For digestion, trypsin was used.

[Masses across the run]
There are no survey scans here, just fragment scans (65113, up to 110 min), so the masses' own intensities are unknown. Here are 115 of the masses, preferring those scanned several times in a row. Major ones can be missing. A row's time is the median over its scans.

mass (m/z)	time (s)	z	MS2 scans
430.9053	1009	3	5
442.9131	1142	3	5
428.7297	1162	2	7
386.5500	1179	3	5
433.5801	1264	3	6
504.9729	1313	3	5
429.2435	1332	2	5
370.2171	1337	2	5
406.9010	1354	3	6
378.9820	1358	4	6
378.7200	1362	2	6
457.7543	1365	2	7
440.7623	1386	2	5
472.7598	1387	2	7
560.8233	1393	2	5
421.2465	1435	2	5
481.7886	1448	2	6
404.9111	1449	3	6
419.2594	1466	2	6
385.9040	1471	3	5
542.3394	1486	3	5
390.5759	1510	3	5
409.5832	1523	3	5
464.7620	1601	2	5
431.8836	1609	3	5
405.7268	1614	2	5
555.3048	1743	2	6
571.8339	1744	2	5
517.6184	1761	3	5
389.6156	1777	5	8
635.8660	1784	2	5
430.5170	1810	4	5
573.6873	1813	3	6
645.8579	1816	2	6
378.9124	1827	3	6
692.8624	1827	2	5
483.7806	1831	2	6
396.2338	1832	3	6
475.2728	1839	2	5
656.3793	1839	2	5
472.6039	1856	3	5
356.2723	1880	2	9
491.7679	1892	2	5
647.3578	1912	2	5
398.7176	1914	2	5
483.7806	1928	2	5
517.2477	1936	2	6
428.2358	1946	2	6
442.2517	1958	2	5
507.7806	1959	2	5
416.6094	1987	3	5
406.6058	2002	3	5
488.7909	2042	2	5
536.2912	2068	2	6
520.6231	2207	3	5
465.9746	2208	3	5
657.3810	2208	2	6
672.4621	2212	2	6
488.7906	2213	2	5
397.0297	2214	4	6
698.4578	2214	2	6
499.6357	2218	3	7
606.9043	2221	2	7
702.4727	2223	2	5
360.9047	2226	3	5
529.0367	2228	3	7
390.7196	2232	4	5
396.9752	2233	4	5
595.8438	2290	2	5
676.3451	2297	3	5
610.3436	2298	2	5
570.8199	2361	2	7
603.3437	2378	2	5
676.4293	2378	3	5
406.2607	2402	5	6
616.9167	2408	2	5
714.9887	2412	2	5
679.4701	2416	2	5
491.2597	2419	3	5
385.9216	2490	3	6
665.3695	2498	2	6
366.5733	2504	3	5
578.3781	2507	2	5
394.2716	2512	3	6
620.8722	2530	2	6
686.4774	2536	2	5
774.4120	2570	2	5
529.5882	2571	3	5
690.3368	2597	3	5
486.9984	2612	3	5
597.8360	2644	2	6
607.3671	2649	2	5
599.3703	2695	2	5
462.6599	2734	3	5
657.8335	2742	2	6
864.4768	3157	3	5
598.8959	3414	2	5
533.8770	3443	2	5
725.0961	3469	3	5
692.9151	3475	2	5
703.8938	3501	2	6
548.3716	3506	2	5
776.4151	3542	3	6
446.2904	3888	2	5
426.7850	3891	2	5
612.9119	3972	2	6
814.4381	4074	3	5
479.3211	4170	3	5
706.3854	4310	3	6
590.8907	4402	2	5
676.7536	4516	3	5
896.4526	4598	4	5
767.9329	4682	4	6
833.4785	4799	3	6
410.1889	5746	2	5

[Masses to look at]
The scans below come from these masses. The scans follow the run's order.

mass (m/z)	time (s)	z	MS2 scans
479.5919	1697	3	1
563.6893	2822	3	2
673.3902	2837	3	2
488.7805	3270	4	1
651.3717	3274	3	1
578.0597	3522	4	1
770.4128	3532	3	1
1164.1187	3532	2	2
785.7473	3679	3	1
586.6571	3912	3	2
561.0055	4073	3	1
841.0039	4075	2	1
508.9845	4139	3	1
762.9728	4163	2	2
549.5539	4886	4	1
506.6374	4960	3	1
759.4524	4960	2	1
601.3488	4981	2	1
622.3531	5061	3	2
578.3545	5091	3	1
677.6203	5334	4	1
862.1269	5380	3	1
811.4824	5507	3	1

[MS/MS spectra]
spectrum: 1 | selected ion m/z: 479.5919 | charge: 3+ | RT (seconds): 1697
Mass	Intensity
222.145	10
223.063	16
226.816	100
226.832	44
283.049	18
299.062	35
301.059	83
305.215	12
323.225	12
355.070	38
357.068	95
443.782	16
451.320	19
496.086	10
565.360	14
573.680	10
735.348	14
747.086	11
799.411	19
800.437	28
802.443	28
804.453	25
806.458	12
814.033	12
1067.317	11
Rank 1: unknown

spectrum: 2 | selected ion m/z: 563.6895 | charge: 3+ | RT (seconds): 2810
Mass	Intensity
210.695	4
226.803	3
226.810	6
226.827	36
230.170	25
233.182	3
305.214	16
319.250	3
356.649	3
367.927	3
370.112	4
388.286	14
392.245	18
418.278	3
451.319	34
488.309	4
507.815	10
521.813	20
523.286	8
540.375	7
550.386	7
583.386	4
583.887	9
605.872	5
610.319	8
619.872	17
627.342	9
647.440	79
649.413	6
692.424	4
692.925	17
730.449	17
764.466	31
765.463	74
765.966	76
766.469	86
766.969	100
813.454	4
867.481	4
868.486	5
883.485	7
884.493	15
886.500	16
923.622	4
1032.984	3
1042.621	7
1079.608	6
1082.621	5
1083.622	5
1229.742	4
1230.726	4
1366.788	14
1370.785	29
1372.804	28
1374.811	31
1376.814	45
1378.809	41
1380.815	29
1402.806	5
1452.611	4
Rank 1: [TMTpro]-SMSK[TMTpro]PVK[TMTpro]
How sure: confident
Explained peaks:
451.319: y(1) +K[TMTpro]
550.386: y(2) +V
647.440: y(3) +P
540.375: y(4)^2+ +K[TMTpro]
583.887: y(5)^2+ +S
649.413: y(6)^2+ +M
392.245: b(1) +[TMTpro]-S
523.286: b(2) +M
610.319: b(3) +S
1042.621: b(4) +K[TMTpro]
521.813: b(4)^2+
619.872: b(6)^2+ +PV
305.214: whole tag

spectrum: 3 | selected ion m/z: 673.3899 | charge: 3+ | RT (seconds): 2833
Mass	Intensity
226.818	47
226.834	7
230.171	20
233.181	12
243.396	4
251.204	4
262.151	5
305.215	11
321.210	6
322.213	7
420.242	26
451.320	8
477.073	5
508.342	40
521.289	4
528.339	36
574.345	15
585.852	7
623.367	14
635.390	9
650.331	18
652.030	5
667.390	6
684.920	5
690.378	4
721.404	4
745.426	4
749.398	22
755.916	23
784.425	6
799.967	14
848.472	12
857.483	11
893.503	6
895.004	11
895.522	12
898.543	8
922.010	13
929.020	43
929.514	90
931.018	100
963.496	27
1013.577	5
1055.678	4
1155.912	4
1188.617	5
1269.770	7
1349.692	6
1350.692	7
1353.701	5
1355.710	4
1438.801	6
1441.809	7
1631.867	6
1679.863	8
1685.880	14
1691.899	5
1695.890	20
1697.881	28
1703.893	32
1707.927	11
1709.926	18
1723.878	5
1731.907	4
Rank 1: [TMTpro]-DTEVVDK[TMTpro]DGK[TMTpro]
How sure: confident
Explained peaks:
451.320: y(1) +K[TMTpro]
508.342: y(2) +G
623.367: y(3) +D
1055.678: y(4) +K[TMTpro]
528.339: y(4)^2+
585.852: y(5)^2+ +D
1269.770: y(6) +V
635.390: y(6)^2+
684.920: y(7)^2+ +V
799.967: y(9)^2+ +TE
420.242: b(1) +[TMTpro]-D
521.289: b(2) +T
650.331: b(3) +E
749.398: b(4) +V
848.472: b(5) +V
963.496: b(6) +D
755.916: b(8)^2+ +K[TMTpro]D
784.425: b(9)^2+ +G
721.404: a(4)
667.390: precursor-18^3+
305.215: whole tag

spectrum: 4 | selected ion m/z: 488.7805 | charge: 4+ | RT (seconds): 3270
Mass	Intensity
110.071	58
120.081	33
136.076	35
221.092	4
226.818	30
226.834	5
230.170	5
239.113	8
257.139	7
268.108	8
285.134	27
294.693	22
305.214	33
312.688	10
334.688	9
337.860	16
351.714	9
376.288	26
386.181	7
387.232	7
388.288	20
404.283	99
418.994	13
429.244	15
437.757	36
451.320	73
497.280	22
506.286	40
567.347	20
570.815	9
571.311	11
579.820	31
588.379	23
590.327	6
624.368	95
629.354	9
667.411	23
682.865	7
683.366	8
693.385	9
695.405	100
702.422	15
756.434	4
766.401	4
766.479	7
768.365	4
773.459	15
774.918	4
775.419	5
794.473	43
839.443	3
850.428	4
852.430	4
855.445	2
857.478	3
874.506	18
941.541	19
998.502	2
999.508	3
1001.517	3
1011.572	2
Rank 1: [TMTpro]-VYGAVFHTANHK[TMTpro]
How sure: confident
Explained peaks:
451.320: y(1) +K[TMTpro]
588.379: y(2) +H
294.693: y(2)^2+
702.422: y(3) +N
351.714: y(3)^2+
773.459: y(4) +A
387.232: y(4)^2+
874.506: y(5) +T
437.757: y(5)^2+
1011.572: y(6) +H
506.286: y(6)^2+
337.860: y(6)^3+
579.820: y(7)^2+ +F
629.354: y(8)^2+ +V
693.385: y(10)^2+ +GA
774.918: y(11)^2+ +Y
404.283: b(1) +[TMTpro]-V
567.347: b(2) +Y
624.368: b(3) +G
695.405: b(4) +A
794.473: b(5) +V
941.541: b(6) +F
590.327: b(8)^2+ +HT
682.865: b(10)^2+ +AN
756.434: y(4)-17
857.478: y(5)-17
429.244: y(5)-17^2+
497.280: y(6)-18^2+
570.815: y(7)-18^2+
571.311: y(7)-17^2+
766.401: y(11)-17^2+
376.288: a(1)
667.411: a(4)
766.479: a(5)
221.092: int YG
239.113: int HT
257.139: int FH-28
285.134: int FH
386.181: int FHT
110.071: imm H
120.081: imm F
136.076: imm Y
305.214: whole tag
683.366: b(10)^2+ 13C
775.419: y(11)^2+ 13C

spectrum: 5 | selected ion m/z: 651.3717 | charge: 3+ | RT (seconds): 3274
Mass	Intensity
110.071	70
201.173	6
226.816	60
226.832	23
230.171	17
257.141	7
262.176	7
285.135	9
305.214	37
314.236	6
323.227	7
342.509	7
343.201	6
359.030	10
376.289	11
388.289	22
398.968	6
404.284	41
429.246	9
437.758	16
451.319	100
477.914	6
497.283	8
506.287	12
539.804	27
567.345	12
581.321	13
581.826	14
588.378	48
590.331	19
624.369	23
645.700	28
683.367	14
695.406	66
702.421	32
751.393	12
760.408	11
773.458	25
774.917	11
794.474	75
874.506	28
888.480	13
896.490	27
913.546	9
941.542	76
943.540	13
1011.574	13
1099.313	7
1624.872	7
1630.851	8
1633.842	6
The same neutral mass as scan 4, at another charge and at about the same time. Recurring here: scan 4's y(2), y(3), y(4), y(5), y(5)^2+, y(6), y(6)^2+ and y(11)^2+.
Rank 1: [TMTpro]-VYGAVFHTANHK[TMTpro]
How sure: confident
Explained peaks:
451.319: y(1) +K[TMTpro]
588.378: y(2) +H
702.421: y(3) +N
773.458: y(4) +A
874.506: y(5) +T
437.758: y(5)^2+
1011.574: y(6) +H
506.287: y(6)^2+
774.917: y(11)^2+
404.284: b(1) +[TMTpro]-V
567.345: b(2) +Y
624.369: b(3) +G
695.406: b(4) +A
794.474: b(5) +V
941.542: b(6) +F
539.804: b(7)^2+ +H
590.331: b(8)^2+ +T
751.393: b(11)^2+ +ANH
343.201: y(3)-17^2+
429.246: y(5)-17^2+
497.283: y(6)-18^2+
581.321: b(8)-18^2+
376.289: a(1)
913.546: a(6)
645.700: precursor-17^3+
257.141: int FH-28
285.135: int FH
110.071: imm H
305.214: whole tag
581.826: b(8)-18^2+ 13C

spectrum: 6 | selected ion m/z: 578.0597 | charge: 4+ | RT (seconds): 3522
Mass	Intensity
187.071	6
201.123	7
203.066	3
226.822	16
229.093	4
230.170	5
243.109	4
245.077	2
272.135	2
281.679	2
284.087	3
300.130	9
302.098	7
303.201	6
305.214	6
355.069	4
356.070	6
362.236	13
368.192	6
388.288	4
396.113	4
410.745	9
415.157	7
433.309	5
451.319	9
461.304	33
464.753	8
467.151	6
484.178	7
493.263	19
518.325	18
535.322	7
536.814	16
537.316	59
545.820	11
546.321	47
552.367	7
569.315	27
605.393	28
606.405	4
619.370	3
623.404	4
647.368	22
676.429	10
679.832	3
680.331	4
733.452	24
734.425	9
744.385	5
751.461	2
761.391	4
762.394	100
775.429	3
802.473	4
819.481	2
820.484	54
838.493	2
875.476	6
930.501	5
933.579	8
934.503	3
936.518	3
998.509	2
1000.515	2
Rank 1: unassigned

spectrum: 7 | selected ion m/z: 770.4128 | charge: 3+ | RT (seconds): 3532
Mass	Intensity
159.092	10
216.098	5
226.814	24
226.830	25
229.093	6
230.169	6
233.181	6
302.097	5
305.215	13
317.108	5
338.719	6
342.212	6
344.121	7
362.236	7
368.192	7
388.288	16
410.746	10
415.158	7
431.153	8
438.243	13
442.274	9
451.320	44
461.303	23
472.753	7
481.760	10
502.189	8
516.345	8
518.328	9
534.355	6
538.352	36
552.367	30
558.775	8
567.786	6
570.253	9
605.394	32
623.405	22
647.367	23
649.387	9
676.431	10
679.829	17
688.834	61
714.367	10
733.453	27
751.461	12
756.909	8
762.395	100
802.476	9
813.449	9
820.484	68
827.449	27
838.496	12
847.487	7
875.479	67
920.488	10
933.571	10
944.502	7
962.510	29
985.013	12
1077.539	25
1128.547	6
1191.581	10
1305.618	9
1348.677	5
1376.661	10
Rank 1: none found

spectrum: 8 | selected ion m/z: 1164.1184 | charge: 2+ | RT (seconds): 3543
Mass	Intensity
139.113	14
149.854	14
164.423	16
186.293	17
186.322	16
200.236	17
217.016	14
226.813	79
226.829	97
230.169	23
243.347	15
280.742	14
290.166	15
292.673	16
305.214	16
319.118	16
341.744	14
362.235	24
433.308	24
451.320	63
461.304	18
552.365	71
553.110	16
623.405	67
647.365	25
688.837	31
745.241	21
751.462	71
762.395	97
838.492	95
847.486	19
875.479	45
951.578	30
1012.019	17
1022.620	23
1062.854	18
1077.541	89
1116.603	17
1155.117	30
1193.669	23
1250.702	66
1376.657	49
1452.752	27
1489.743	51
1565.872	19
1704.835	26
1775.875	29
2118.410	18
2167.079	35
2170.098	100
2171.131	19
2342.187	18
Rank 1: [TMTpro]-GVGEDISDGGNAISGAATK[TMTpro]
How sure: confident
Explained peaks:
451.320: y(1) +K[TMTpro]
552.365: y(2) +T
623.405: y(3) +A
751.462: y(5) +GA
838.492: y(6) +S
951.578: y(7) +I
1022.620: y(8) +A
1193.669: y(10) +GN
1250.702: y(11) +G
1452.752: y(13) +SD
362.235: b(1) +[TMTpro]-G
461.304: b(2) +V
647.365: b(4) +GE
762.395: b(5) +D
875.479: b(6) +I
1077.541: b(8) +SD
1376.657: b(12)
1489.743: b(13) +I
1704.835: b(16) +SGA
1775.875: b(17) +A
433.308: a(2)
847.486: a(6)
1155.117: precursor-18^2+
305.214: whole tag

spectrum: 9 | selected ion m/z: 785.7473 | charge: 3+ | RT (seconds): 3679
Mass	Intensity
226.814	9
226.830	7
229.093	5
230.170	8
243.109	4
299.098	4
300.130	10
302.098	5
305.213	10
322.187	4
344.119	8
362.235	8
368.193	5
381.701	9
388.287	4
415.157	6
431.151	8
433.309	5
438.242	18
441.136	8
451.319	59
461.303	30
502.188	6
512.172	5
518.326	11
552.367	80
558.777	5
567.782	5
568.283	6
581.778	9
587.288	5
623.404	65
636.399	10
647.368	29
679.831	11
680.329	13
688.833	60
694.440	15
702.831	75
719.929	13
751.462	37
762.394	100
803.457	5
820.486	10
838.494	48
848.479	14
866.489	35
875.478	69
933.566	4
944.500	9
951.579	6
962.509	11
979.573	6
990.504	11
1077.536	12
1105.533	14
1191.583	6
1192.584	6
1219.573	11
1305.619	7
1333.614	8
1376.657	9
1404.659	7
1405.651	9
Against scan 8, this peptide measures about 28.00 Da heavier. The peaks in common include that scan's b(5), b(6), b(8), b(12), y(1), y(2), y(3) and y(5). Moved by the same mass: scan 8's y(6) to 866.489, y(7) to 979.573.
Rank 1: [TMTpro]-GVGEDISDGGNAIS[Formyl]GAATK[TMTpro]
How sure: leaning
Competing matches: [TMTpro]-GVGEDIS[Formyl]DGGNAISGAATK[TMTpro] (doubtful)
Positional isomers that this scan does not fully resolve.
Explained peaks, assuming the first:
451.319: y(1) +K[TMTpro]
552.367: y(2) +T
623.404: y(3) +A
694.440: y(4) +A
751.462: y(5) +G
866.489: y(6) +S[Formyl]
979.573: y(7) +I
362.235: b(1) +[TMTpro]-G
461.303: b(2) +V
518.326: b(3) +G
647.368: b(4) +E
762.394: b(5) +D
875.478: b(6) +I
962.509: b(7) +S
1077.536: b(8) +D
1191.583: b(10) +GG
1305.619: b(11) +N
1376.657: b(12) +A
848.479: y(6)-18
944.500: b(7)-18
433.309: a(2)
229.093: int GGN
243.109: int GNA
300.130: int GGNA
302.098: int GED
344.119: int DGGN
305.213: whole tag
1192.584: b(10) 13C

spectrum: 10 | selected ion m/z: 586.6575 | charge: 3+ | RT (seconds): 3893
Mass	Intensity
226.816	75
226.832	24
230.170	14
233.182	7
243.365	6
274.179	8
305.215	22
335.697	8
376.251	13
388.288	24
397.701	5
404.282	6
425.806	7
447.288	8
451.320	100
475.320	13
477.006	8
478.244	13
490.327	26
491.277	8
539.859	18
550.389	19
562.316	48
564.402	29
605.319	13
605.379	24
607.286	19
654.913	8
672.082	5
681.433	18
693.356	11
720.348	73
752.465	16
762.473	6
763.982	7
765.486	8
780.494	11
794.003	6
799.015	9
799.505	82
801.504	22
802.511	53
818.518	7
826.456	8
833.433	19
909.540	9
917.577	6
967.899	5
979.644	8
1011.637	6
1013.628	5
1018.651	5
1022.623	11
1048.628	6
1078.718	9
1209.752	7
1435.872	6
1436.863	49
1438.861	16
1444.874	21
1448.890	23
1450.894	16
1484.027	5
Rank 1: [TMTpro]-ADNDLVDM[Oxidation]IK[TMTpro]
How sure: confident
Explained peaks:
451.320: y(1) +K[TMTpro]
564.402: y(2) +I
376.251: b(1) +[TMTpro]-A
491.277: b(2) +D
605.319: b(3) +N
720.348: b(4) +D
833.433: b(5) +L
305.215: whole tag
Likely co-fragmented peptide: [TMTpro]-AADMTGADIEAMTR (3+), giving b(2) 447.288, y(4) 478.244, b(3) 562.316, y(5) 607.286, b(4) 693.356

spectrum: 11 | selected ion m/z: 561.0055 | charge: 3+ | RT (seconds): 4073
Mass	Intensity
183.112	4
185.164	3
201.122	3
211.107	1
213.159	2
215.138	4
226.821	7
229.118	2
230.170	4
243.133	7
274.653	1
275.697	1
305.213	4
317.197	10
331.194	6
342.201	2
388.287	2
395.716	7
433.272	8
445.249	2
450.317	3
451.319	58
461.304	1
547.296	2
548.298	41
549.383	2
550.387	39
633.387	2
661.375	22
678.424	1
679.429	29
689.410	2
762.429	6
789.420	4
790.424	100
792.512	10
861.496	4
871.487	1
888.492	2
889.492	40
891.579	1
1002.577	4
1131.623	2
Rank 1: [TMTpro]-QDIEVIEVK[TMTpro]
How sure: confident
Explained peaks:
451.319: y(1) +K[TMTpro]
550.387: y(2) +V
275.697: y(2)^2+
679.429: y(3) +E
792.512: y(4) +I
891.579: y(5) +V
433.272: b(1) +[TMTpro]-Q
548.298: b(2) +D
790.424: b(4) +IE
889.492: b(5) +V
1002.577: b(6) +I
1131.623: b(7) +E
871.487: b(5)-18
633.387: a(3)
762.429: a(4)
861.496: a(5)
185.164: int VI-28
201.122: int DI-28
213.159: int VI
215.138: int IE-28
229.118: int DI
243.133: int IE
342.201: int IEV
305.213: whole tag

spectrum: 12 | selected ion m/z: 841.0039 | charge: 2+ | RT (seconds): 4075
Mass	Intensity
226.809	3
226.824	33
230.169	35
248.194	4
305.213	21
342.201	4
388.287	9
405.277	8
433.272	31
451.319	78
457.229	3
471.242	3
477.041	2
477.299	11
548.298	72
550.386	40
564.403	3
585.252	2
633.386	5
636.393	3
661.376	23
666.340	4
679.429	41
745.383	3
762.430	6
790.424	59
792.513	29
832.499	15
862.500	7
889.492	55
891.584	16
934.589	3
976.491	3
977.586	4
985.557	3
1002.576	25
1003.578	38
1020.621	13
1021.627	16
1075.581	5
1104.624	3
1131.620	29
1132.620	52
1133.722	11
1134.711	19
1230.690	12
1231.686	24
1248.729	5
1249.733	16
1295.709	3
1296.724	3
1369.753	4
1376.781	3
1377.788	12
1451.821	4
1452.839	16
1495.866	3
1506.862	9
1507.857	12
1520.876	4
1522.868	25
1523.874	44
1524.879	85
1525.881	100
Same neutral mass as scan 11, in a different charge state and at about the same time. Recurring here: that scan's b(5), b(6), b(7), y(1), y(2), y(3), y(4) and y(5).
Rank 1: [TMTpro]-QDIEVIEVK[TMTpro]
How sure: confident
Explained peaks:
451.319: y(1) +K[TMTpro]
550.386: y(2) +V
679.429: y(3) +E
792.513: y(4) +I
891.584: y(5) +V
1020.621: y(6) +E
1248.729: y(8) +DI
433.272: b(1) +[TMTpro]-Q
548.298: b(2) +D
661.376: b(3) +I
790.424: b(4) +E
889.492: b(5) +V
1002.576: b(6) +I
1131.620: b(7) +E
1230.690: b(8) +V
985.557: b(6)-17
405.277: a(1)
633.386: a(3)
762.430: a(4)
342.201: int IEV
457.229: int DIEV
471.242: int EVIE
305.213: whole tag
1021.627: y(6) 13C

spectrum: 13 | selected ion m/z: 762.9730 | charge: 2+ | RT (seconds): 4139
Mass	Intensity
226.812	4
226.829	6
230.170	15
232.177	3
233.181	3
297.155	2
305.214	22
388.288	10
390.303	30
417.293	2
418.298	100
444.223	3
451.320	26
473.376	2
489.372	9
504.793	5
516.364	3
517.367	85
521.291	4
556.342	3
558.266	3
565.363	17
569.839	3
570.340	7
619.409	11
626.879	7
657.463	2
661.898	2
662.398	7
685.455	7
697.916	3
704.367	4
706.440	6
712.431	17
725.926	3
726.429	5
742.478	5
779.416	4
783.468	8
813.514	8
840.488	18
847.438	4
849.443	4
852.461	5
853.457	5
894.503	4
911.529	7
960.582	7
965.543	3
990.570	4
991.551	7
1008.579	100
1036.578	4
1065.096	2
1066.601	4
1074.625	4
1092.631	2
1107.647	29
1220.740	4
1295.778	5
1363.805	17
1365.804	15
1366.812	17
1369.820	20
Rank 1: [TMTpro]-IVPAGAFNK[TMTpro]
How sure: confident
Explained peaks:
451.320: y(1) +K[TMTpro]
565.363: y(2) +N
712.431: y(3) +F
783.468: y(4) +A
840.488: y(5) +G
911.529: y(6) +A
1008.579: y(7) +P
504.793: y(7)^2+
1107.647: y(8) +V
418.298: b(1) +[TMTpro]-I
517.367: b(2) +V
685.455: b(4) +PA
742.478: b(5) +G
813.514: b(6) +A
960.582: b(7) +F
1074.625: b(8) +N
894.503: y(6)-17
991.551: y(7)-17
390.303: a(1)
489.372: a(2)
657.463: a(4)
297.155: int PAGA
444.223: int PAGAF
558.266: int PAGAFN
305.214: whole tag
Likely co-fragmented peptide: [TMTpro]-TDK[TMTpro]WLAAGMSPAK[TMTpro] (3+), giving b(2) 521.291, y(3) 619.409, y(4) 706.440, y(7) 965.543, y(8) 1036.578

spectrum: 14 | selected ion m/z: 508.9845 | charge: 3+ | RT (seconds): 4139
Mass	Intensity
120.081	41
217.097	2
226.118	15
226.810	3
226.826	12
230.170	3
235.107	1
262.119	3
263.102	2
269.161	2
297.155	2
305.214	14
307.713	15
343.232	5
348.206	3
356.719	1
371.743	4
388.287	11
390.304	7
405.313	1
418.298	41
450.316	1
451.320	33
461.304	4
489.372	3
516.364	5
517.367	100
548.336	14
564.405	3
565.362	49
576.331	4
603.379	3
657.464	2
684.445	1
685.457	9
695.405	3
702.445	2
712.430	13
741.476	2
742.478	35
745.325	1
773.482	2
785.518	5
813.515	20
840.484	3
Same neutral mass as scan 13, at another charge and at about the same time. The peaks in common include that scan's b(2), b(4), b(5), b(6), y(1), y(2), y(3) and y(5).
Rank 1: [TMTpro]-IVPAGAFNK[TMTpro]
How sure: confident
Explained peaks:
451.320: y(1) +K[TMTpro]
565.362: y(2) +N
712.430: y(3) +F
356.719: y(3)^2+
840.484: y(5) +GA
418.298: b(1) +[TMTpro]-I
517.367: b(2) +V
685.457: b(4) +PA
742.478: b(5) +G
813.515: b(6) +A
548.336: y(2)-17
695.405: y(3)-17
348.206: y(3)-17^2+
390.304: a(1)
489.372: a(2)
657.464: a(4)
785.518: a(6)
226.118: int PAG
262.119: int FN
297.155: int PAGA
120.081: imm F
305.214: whole tag

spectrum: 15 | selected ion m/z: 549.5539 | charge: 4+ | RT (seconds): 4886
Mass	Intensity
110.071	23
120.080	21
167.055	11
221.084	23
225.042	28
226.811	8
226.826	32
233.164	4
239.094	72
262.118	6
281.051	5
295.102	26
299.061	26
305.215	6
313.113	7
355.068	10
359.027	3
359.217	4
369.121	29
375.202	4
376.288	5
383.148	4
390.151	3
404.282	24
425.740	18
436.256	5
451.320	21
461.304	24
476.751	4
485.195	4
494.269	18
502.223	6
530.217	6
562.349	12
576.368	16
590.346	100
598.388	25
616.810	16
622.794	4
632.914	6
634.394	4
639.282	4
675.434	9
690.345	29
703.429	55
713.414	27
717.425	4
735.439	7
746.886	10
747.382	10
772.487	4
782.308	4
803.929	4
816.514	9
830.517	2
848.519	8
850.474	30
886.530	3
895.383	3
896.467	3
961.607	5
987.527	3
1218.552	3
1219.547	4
Rank 1: [TMTpro]-VGELLFNMHHDFK[TMTpro]
How sure: confident
Explained peaks:
451.320: y(1) +K[TMTpro]
598.388: y(2) +F
713.414: y(3) +D
850.474: y(4) +H
425.740: y(4)^2+
987.527: y(5) +H
494.269: y(5)^2+
616.810: y(7)^2+ +NM
690.345: y(8)^2+ +F
746.886: y(9)^2+ +L
896.467: y(12)^2+ +GEL
404.282: b(1) +[TMTpro]-V
461.304: b(2) +G
590.346: b(3) +E
703.429: b(4) +L
816.514: b(5) +L
376.288: a(1)
562.349: a(3)
675.434: a(4)
262.118: int FN
375.202: int LFN
383.148: int NMH
390.151: int HHD
530.217: int FNMH
110.071: imm H
120.080: imm F
305.215: whole tag
747.382: y(9)^2+ 13C

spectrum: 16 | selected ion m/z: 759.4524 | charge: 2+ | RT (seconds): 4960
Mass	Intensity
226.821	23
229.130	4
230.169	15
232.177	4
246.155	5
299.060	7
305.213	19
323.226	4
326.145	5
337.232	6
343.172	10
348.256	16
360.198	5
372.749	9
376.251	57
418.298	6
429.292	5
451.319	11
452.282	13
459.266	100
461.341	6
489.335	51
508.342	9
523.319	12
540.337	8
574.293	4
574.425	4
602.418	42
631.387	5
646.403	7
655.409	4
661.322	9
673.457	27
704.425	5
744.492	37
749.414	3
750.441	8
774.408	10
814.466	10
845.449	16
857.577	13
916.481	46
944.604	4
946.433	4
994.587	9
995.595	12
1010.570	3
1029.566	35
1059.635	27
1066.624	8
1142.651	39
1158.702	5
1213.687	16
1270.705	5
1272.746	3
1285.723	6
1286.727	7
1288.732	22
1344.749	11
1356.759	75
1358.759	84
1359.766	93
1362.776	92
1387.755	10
Rank 1: [TMTpro]-ALIAALSDVNAR
How sure: confident
Explained peaks:
246.155: y(2) +AR
360.198: y(3) +N
459.266: y(4) +V
574.293: y(5) +D
661.322: y(6) +S
774.408: y(7) +L
845.449: y(8) +A
916.481: y(9) +A
1029.566: y(10) +I
1142.651: y(11) +L
376.251: b(1) +[TMTpro]-A
489.335: b(2) +L
602.418: b(3) +I
673.457: b(4) +A
744.492: b(5) +A
857.577: b(6) +L
944.604: b(7) +S
1059.635: b(8) +D
1158.702: b(9) +V
1272.746: b(10) +N
229.130: y(2)-17
343.172: y(3)-17
348.256: a(1)
461.341: a(2)
574.425: a(3)
750.441: precursor-18^2+
305.213: whole tag

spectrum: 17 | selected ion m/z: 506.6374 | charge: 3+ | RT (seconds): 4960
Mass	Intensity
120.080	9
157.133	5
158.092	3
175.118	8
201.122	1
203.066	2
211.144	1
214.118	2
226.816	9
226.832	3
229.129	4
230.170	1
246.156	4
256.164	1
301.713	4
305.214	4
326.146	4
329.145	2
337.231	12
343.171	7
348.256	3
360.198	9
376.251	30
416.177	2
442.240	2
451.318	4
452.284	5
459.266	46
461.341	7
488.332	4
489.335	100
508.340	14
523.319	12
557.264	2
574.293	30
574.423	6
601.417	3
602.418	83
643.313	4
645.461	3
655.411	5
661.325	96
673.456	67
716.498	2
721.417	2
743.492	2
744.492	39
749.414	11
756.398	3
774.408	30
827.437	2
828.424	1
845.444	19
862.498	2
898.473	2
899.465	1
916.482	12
Same neutral mass as scan 16, in a different charge state and at about the same time. Recurring here: scan 16's y(2), y(3), y(4), y(5), y(6), y(7), y(8) and y(9).
Rank 1: [TMTpro]-ALIAALSDVNAR
How sure: confident
Explained peaks:
175.118: y(1) +R
246.156: y(2) +A
360.198: y(3) +N
459.266: y(4) +V
574.293: y(5) +D
661.325: y(6) +S
774.408: y(7) +L
845.444: y(8) +A
916.482: y(9) +A
376.251: b(1) +[TMTpro]-A
489.335: b(2) +L
602.418: b(3) +I
673.456: b(4) +A
744.492: b(5) +A
158.092: y(1)-17
229.129: y(2)-17
343.171: y(3)-17
442.240: y(4)-17
557.264: y(5)-17
643.313: y(6)-18
756.398: y(7)-18
827.437: y(8)-18
828.424: y(8)-17
898.473: y(9)-18
348.256: a(1)
461.341: a(2)
574.423: a(3)
645.461: a(4)
716.498: a(5)
201.122: int LS
203.066: int SD
214.118: int VN
256.164: int IAA
329.145: int DVN
416.177: int SDVN
305.214: whole tag

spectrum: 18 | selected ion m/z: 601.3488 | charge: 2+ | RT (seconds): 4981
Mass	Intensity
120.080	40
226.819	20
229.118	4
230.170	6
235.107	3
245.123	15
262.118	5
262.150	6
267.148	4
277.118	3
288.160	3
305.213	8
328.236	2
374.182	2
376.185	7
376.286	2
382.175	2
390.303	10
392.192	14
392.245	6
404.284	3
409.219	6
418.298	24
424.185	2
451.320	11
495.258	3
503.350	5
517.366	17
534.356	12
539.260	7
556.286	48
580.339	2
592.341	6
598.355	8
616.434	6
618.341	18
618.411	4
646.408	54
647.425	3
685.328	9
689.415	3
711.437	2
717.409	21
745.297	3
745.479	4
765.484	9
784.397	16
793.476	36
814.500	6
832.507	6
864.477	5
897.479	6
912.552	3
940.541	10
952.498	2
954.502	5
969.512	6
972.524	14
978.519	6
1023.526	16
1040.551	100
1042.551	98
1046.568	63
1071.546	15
Rank 1: [TMTpro]-LVEFFSR
How sure: confident
Explained peaks:
262.150: y(2) +SR
409.219: y(3) +F
556.286: y(4) +F
685.328: y(5) +E
784.397: y(6) +V
418.298: b(1) +[TMTpro]-L
517.366: b(2) +V
646.408: b(3) +E
793.476: b(4) +F
940.541: b(5) +F
245.123: y(2)-17
392.192: y(3)-17
539.260: y(4)-17
390.303: a(1)
618.411: a(3)
765.484: a(4)
912.552: a(5)
592.341: precursor-18^2+
376.185: int VEF
382.175: int FFS
424.185: int EFF
120.080: imm F
305.213: whole tag
Likely co-fragmented peptide: [TMTpro]-SPEVFNLIM[Oxidation]K[TMTpro] (3+), giving y(1) 451.320, y(2) 598.355, b(3) 618.341, y(3) 711.437, b(4) 717.409, b(5) 864.477, b(6) 978.519

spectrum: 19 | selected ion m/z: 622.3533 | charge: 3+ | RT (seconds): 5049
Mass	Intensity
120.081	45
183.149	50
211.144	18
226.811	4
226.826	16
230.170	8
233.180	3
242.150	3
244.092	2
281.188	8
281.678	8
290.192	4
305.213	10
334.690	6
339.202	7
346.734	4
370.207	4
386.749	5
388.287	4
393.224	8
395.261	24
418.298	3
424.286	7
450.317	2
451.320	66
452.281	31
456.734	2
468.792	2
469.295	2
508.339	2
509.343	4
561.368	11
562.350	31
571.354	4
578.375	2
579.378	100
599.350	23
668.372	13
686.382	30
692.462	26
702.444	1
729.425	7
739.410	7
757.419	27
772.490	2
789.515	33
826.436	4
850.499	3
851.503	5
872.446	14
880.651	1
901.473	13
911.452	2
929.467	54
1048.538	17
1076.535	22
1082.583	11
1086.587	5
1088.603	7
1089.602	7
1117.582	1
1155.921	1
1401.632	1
Rank 1: [TMTpro]-FFSAN[Deamidated]GFPIQK[TMTpro]
How sure: confident
Explained peaks:
451.320: y(1) +K[TMTpro]
579.378: y(2) +Q
290.192: y(2)^2+
692.462: y(3) +I
346.734: y(3)^2+
789.515: y(4) +P
395.261: y(4)^2+
468.792: y(5)^2+ +F
452.281: b(1) +[TMTpro]-F
599.350: b(2) +F
686.382: b(3) +S
757.419: b(4) +A
872.446: b(5) +N[Deamidated]
929.467: b(6) +G
1076.535: b(7) +F
561.368: y(2)-18
562.350: y(2)-17
281.678: y(2)-17^2+
772.490: y(4)-17
386.749: y(4)-17^2+
668.372: b(3)-18
739.410: b(4)-18
911.452: b(6)-18
424.286: a(1)
571.354: a(2)
729.425: a(4)
901.473: a(6)
1048.538: a(7)
183.149: int PI-28
211.144: int PI
242.150: int IQ
244.092: int AN[Deamidated]G
339.202: int PIQ
120.081: imm F
305.213: whole tag
469.295: y(5)^2+ 13C

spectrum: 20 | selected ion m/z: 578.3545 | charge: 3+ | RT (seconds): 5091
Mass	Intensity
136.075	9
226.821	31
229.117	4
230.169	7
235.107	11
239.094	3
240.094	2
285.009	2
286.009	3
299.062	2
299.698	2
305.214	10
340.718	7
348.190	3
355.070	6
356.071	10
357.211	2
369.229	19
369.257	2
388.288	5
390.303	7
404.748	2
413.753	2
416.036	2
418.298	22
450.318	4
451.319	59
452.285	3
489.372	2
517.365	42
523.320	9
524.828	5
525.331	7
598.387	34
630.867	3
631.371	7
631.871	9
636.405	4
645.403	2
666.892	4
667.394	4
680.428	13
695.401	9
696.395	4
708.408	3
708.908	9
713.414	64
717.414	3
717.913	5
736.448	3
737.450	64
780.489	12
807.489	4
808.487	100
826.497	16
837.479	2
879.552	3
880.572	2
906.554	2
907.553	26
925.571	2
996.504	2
Rank 1: [TMTpro]-LVYGAVLN[Deamidated]FK[TMTpro]
How sure: confident
Explained peaks:
451.319: y(1) +K[TMTpro]
598.387: y(2) +F
299.698: y(2)^2+
713.414: y(3) +N[Deamidated]
357.211: y(3)^2+
826.497: y(4) +L
413.753: y(4)^2+
925.571: y(5) +V
418.298: b(1) +[TMTpro]-L
517.365: b(2) +V
680.428: b(3) +Y
737.450: b(4) +G
808.487: b(5) +A
907.553: b(6) +V
695.401: y(3)-18
390.303: a(1)
489.372: a(2)
780.489: a(5)
229.117: int LN[Deamidated]
136.075: imm Y
305.214: whole tag

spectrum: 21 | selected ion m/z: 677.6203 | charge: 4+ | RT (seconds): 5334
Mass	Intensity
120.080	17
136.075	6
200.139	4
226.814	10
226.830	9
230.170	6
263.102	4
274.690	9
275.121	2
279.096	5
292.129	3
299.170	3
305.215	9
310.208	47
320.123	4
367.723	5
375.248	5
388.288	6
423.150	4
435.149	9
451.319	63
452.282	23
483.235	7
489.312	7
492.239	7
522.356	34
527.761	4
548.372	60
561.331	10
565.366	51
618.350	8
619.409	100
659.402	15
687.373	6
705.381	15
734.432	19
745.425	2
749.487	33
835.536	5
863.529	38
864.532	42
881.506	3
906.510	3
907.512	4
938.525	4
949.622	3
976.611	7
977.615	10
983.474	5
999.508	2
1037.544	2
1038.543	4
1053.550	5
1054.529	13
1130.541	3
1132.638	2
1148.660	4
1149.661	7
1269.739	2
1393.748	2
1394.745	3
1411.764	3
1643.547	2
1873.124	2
Rank 1: [TMTpro]-AGQGSYDALGAGMYTLLSVPK[TMTpro]
How sure: fairly confident
Explained peaks:
451.319: y(1) +K[TMTpro]
548.372: y(2) +P
274.690: y(2)^2+
561.331: b(3) +[TMTpro]-AGQ
618.350: b(4) +G
705.381: b(5) +S
983.474: b(7) +YD
687.373: b(5)-18
299.170: int LGAG
423.150: int GSYD
136.075: imm Y
305.215: whole tag

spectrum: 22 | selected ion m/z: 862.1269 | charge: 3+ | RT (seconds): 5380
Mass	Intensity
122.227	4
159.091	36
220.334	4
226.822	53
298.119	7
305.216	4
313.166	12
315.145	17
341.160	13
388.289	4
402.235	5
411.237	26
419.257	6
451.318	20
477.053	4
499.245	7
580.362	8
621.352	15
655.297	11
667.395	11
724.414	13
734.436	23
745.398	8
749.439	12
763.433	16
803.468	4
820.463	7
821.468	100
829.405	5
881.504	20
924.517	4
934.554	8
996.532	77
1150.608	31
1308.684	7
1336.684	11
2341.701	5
Rank 1: [TMTpro]-NTTLFDPGWWQLPGSEK[TMTpro]
How sure: confident
Explained peaks:
451.318: y(1) +K[TMTpro]
580.362: y(2) +E
667.395: y(3) +S
724.414: y(4) +G
821.468: y(5) +P
411.237: y(5)^2+
934.554: y(6) +L
419.257: b(1) +[TMTpro]-N
621.352: b(3) +TT
734.436: b(4) +L
881.504: b(5) +F
996.532: b(6) +D
1150.608: b(8) +PG
1336.684: b(9) +W
402.235: y(5)-18^2+
1308.684: a(9)
315.145: int WQ
341.160: int PGW
655.297: int PGWWQ
159.091: imm W
305.216: whole tag

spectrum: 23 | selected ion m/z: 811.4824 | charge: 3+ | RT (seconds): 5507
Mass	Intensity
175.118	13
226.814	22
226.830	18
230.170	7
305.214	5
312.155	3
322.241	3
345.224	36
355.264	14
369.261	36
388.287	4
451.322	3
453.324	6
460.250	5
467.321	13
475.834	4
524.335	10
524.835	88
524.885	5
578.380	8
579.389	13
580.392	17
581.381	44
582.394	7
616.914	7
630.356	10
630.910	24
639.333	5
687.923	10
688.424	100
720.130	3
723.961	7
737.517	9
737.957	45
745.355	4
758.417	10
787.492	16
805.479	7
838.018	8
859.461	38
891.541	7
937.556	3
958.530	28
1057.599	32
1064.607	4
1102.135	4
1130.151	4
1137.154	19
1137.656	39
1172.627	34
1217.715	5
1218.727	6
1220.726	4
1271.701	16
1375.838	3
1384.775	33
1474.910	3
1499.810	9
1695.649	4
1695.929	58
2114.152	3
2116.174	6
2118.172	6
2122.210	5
Rank 1: [TMTpro]-K[TMTpro]PVDLVDVVTQAVDAVR
How sure: confident
Explained peaks:
175.118: y(1) +R
345.224: y(3) +AV
460.250: y(4) +D
630.356: y(6) +AV
758.417: y(7) +Q
859.461: y(8) +T
958.530: y(9) +V
1057.599: y(10) +V
1172.627: y(11) +D
1271.701: y(12) +V
1384.775: y(13) +L
1499.810: y(14) +D
1695.929: y(16) +PV
737.517: b(1) +[TMTpro]-K[TMTpro]
369.261: b(1)^2+
467.321: b(3)^2+ +PV
524.835: b(4)^2+ +D
581.381: b(5)^2+ +L
630.910: b(6)^2+ +V
1375.838: b(7) +D
688.424: b(7)^2+
1474.910: b(8) +V
737.957: b(8)^2+
787.492: b(9)^2+ +V
838.018: b(10)^2+ +T
937.556: b(12)^2+ +QA
805.479: precursor-18^3+
312.155: int PVD
639.333: int PVDLVD
305.214: whole tag

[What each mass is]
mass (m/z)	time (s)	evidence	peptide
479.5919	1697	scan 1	unknown
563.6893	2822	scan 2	[TMTpro]-SMSK[TMTpro]PVK[TMTpro]
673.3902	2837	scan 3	[TMTpro]-DTEVVDK[TMTpro]DGK[TMTpro]
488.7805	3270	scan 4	[TMTpro]-VYGAVFHTANHK[TMTpro]
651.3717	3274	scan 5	[TMTpro]-VYGAVFHTANHK[TMTpro]
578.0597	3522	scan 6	unknown
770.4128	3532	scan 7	unknown
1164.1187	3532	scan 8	[TMTpro]-GVGEDISDGGNAISGAATK[TMTpro]
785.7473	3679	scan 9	[TMTpro]-GVGEDISDGGNAIS[Formyl]GAATK[TMTpro] (uncertain)
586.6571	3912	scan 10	[TMTpro]-ADNDLVDM[Oxidation]IK[TMTpro]
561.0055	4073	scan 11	[TMTpro]-QDIEVIEVK[TMTpro]
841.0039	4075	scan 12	[TMTpro]-QDIEVIEVK[TMTpro]
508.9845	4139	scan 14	[TMTpro]-IVPAGAFNK[TMTpro]
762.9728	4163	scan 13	[TMTpro]-IVPAGAFNK[TMTpro]
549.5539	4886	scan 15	[TMTpro]-VGELLFNMHHDFK[TMTpro]
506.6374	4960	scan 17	[TMTpro]-ALIAALSDVNAR
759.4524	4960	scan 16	[TMTpro]-ALIAALSDVNAR
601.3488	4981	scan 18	[TMTpro]-LVEFFSR
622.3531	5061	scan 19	[TMTpro]-FFSAN[Deamidated]GFPIQK[TMTpro]
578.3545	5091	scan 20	[TMTpro]-LVYGAVLN[Deamidated]FK[TMTpro]
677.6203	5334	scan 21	[TMTpro]-AGQGSYDALGAGMYTLLSVPK[TMTpro]
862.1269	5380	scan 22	[TMTpro]-NTTLFDPGWWQLPGSEK[TMTpro]
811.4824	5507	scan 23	[TMTpro]-K[TMTpro]PVDLVDVVTQAVDAVR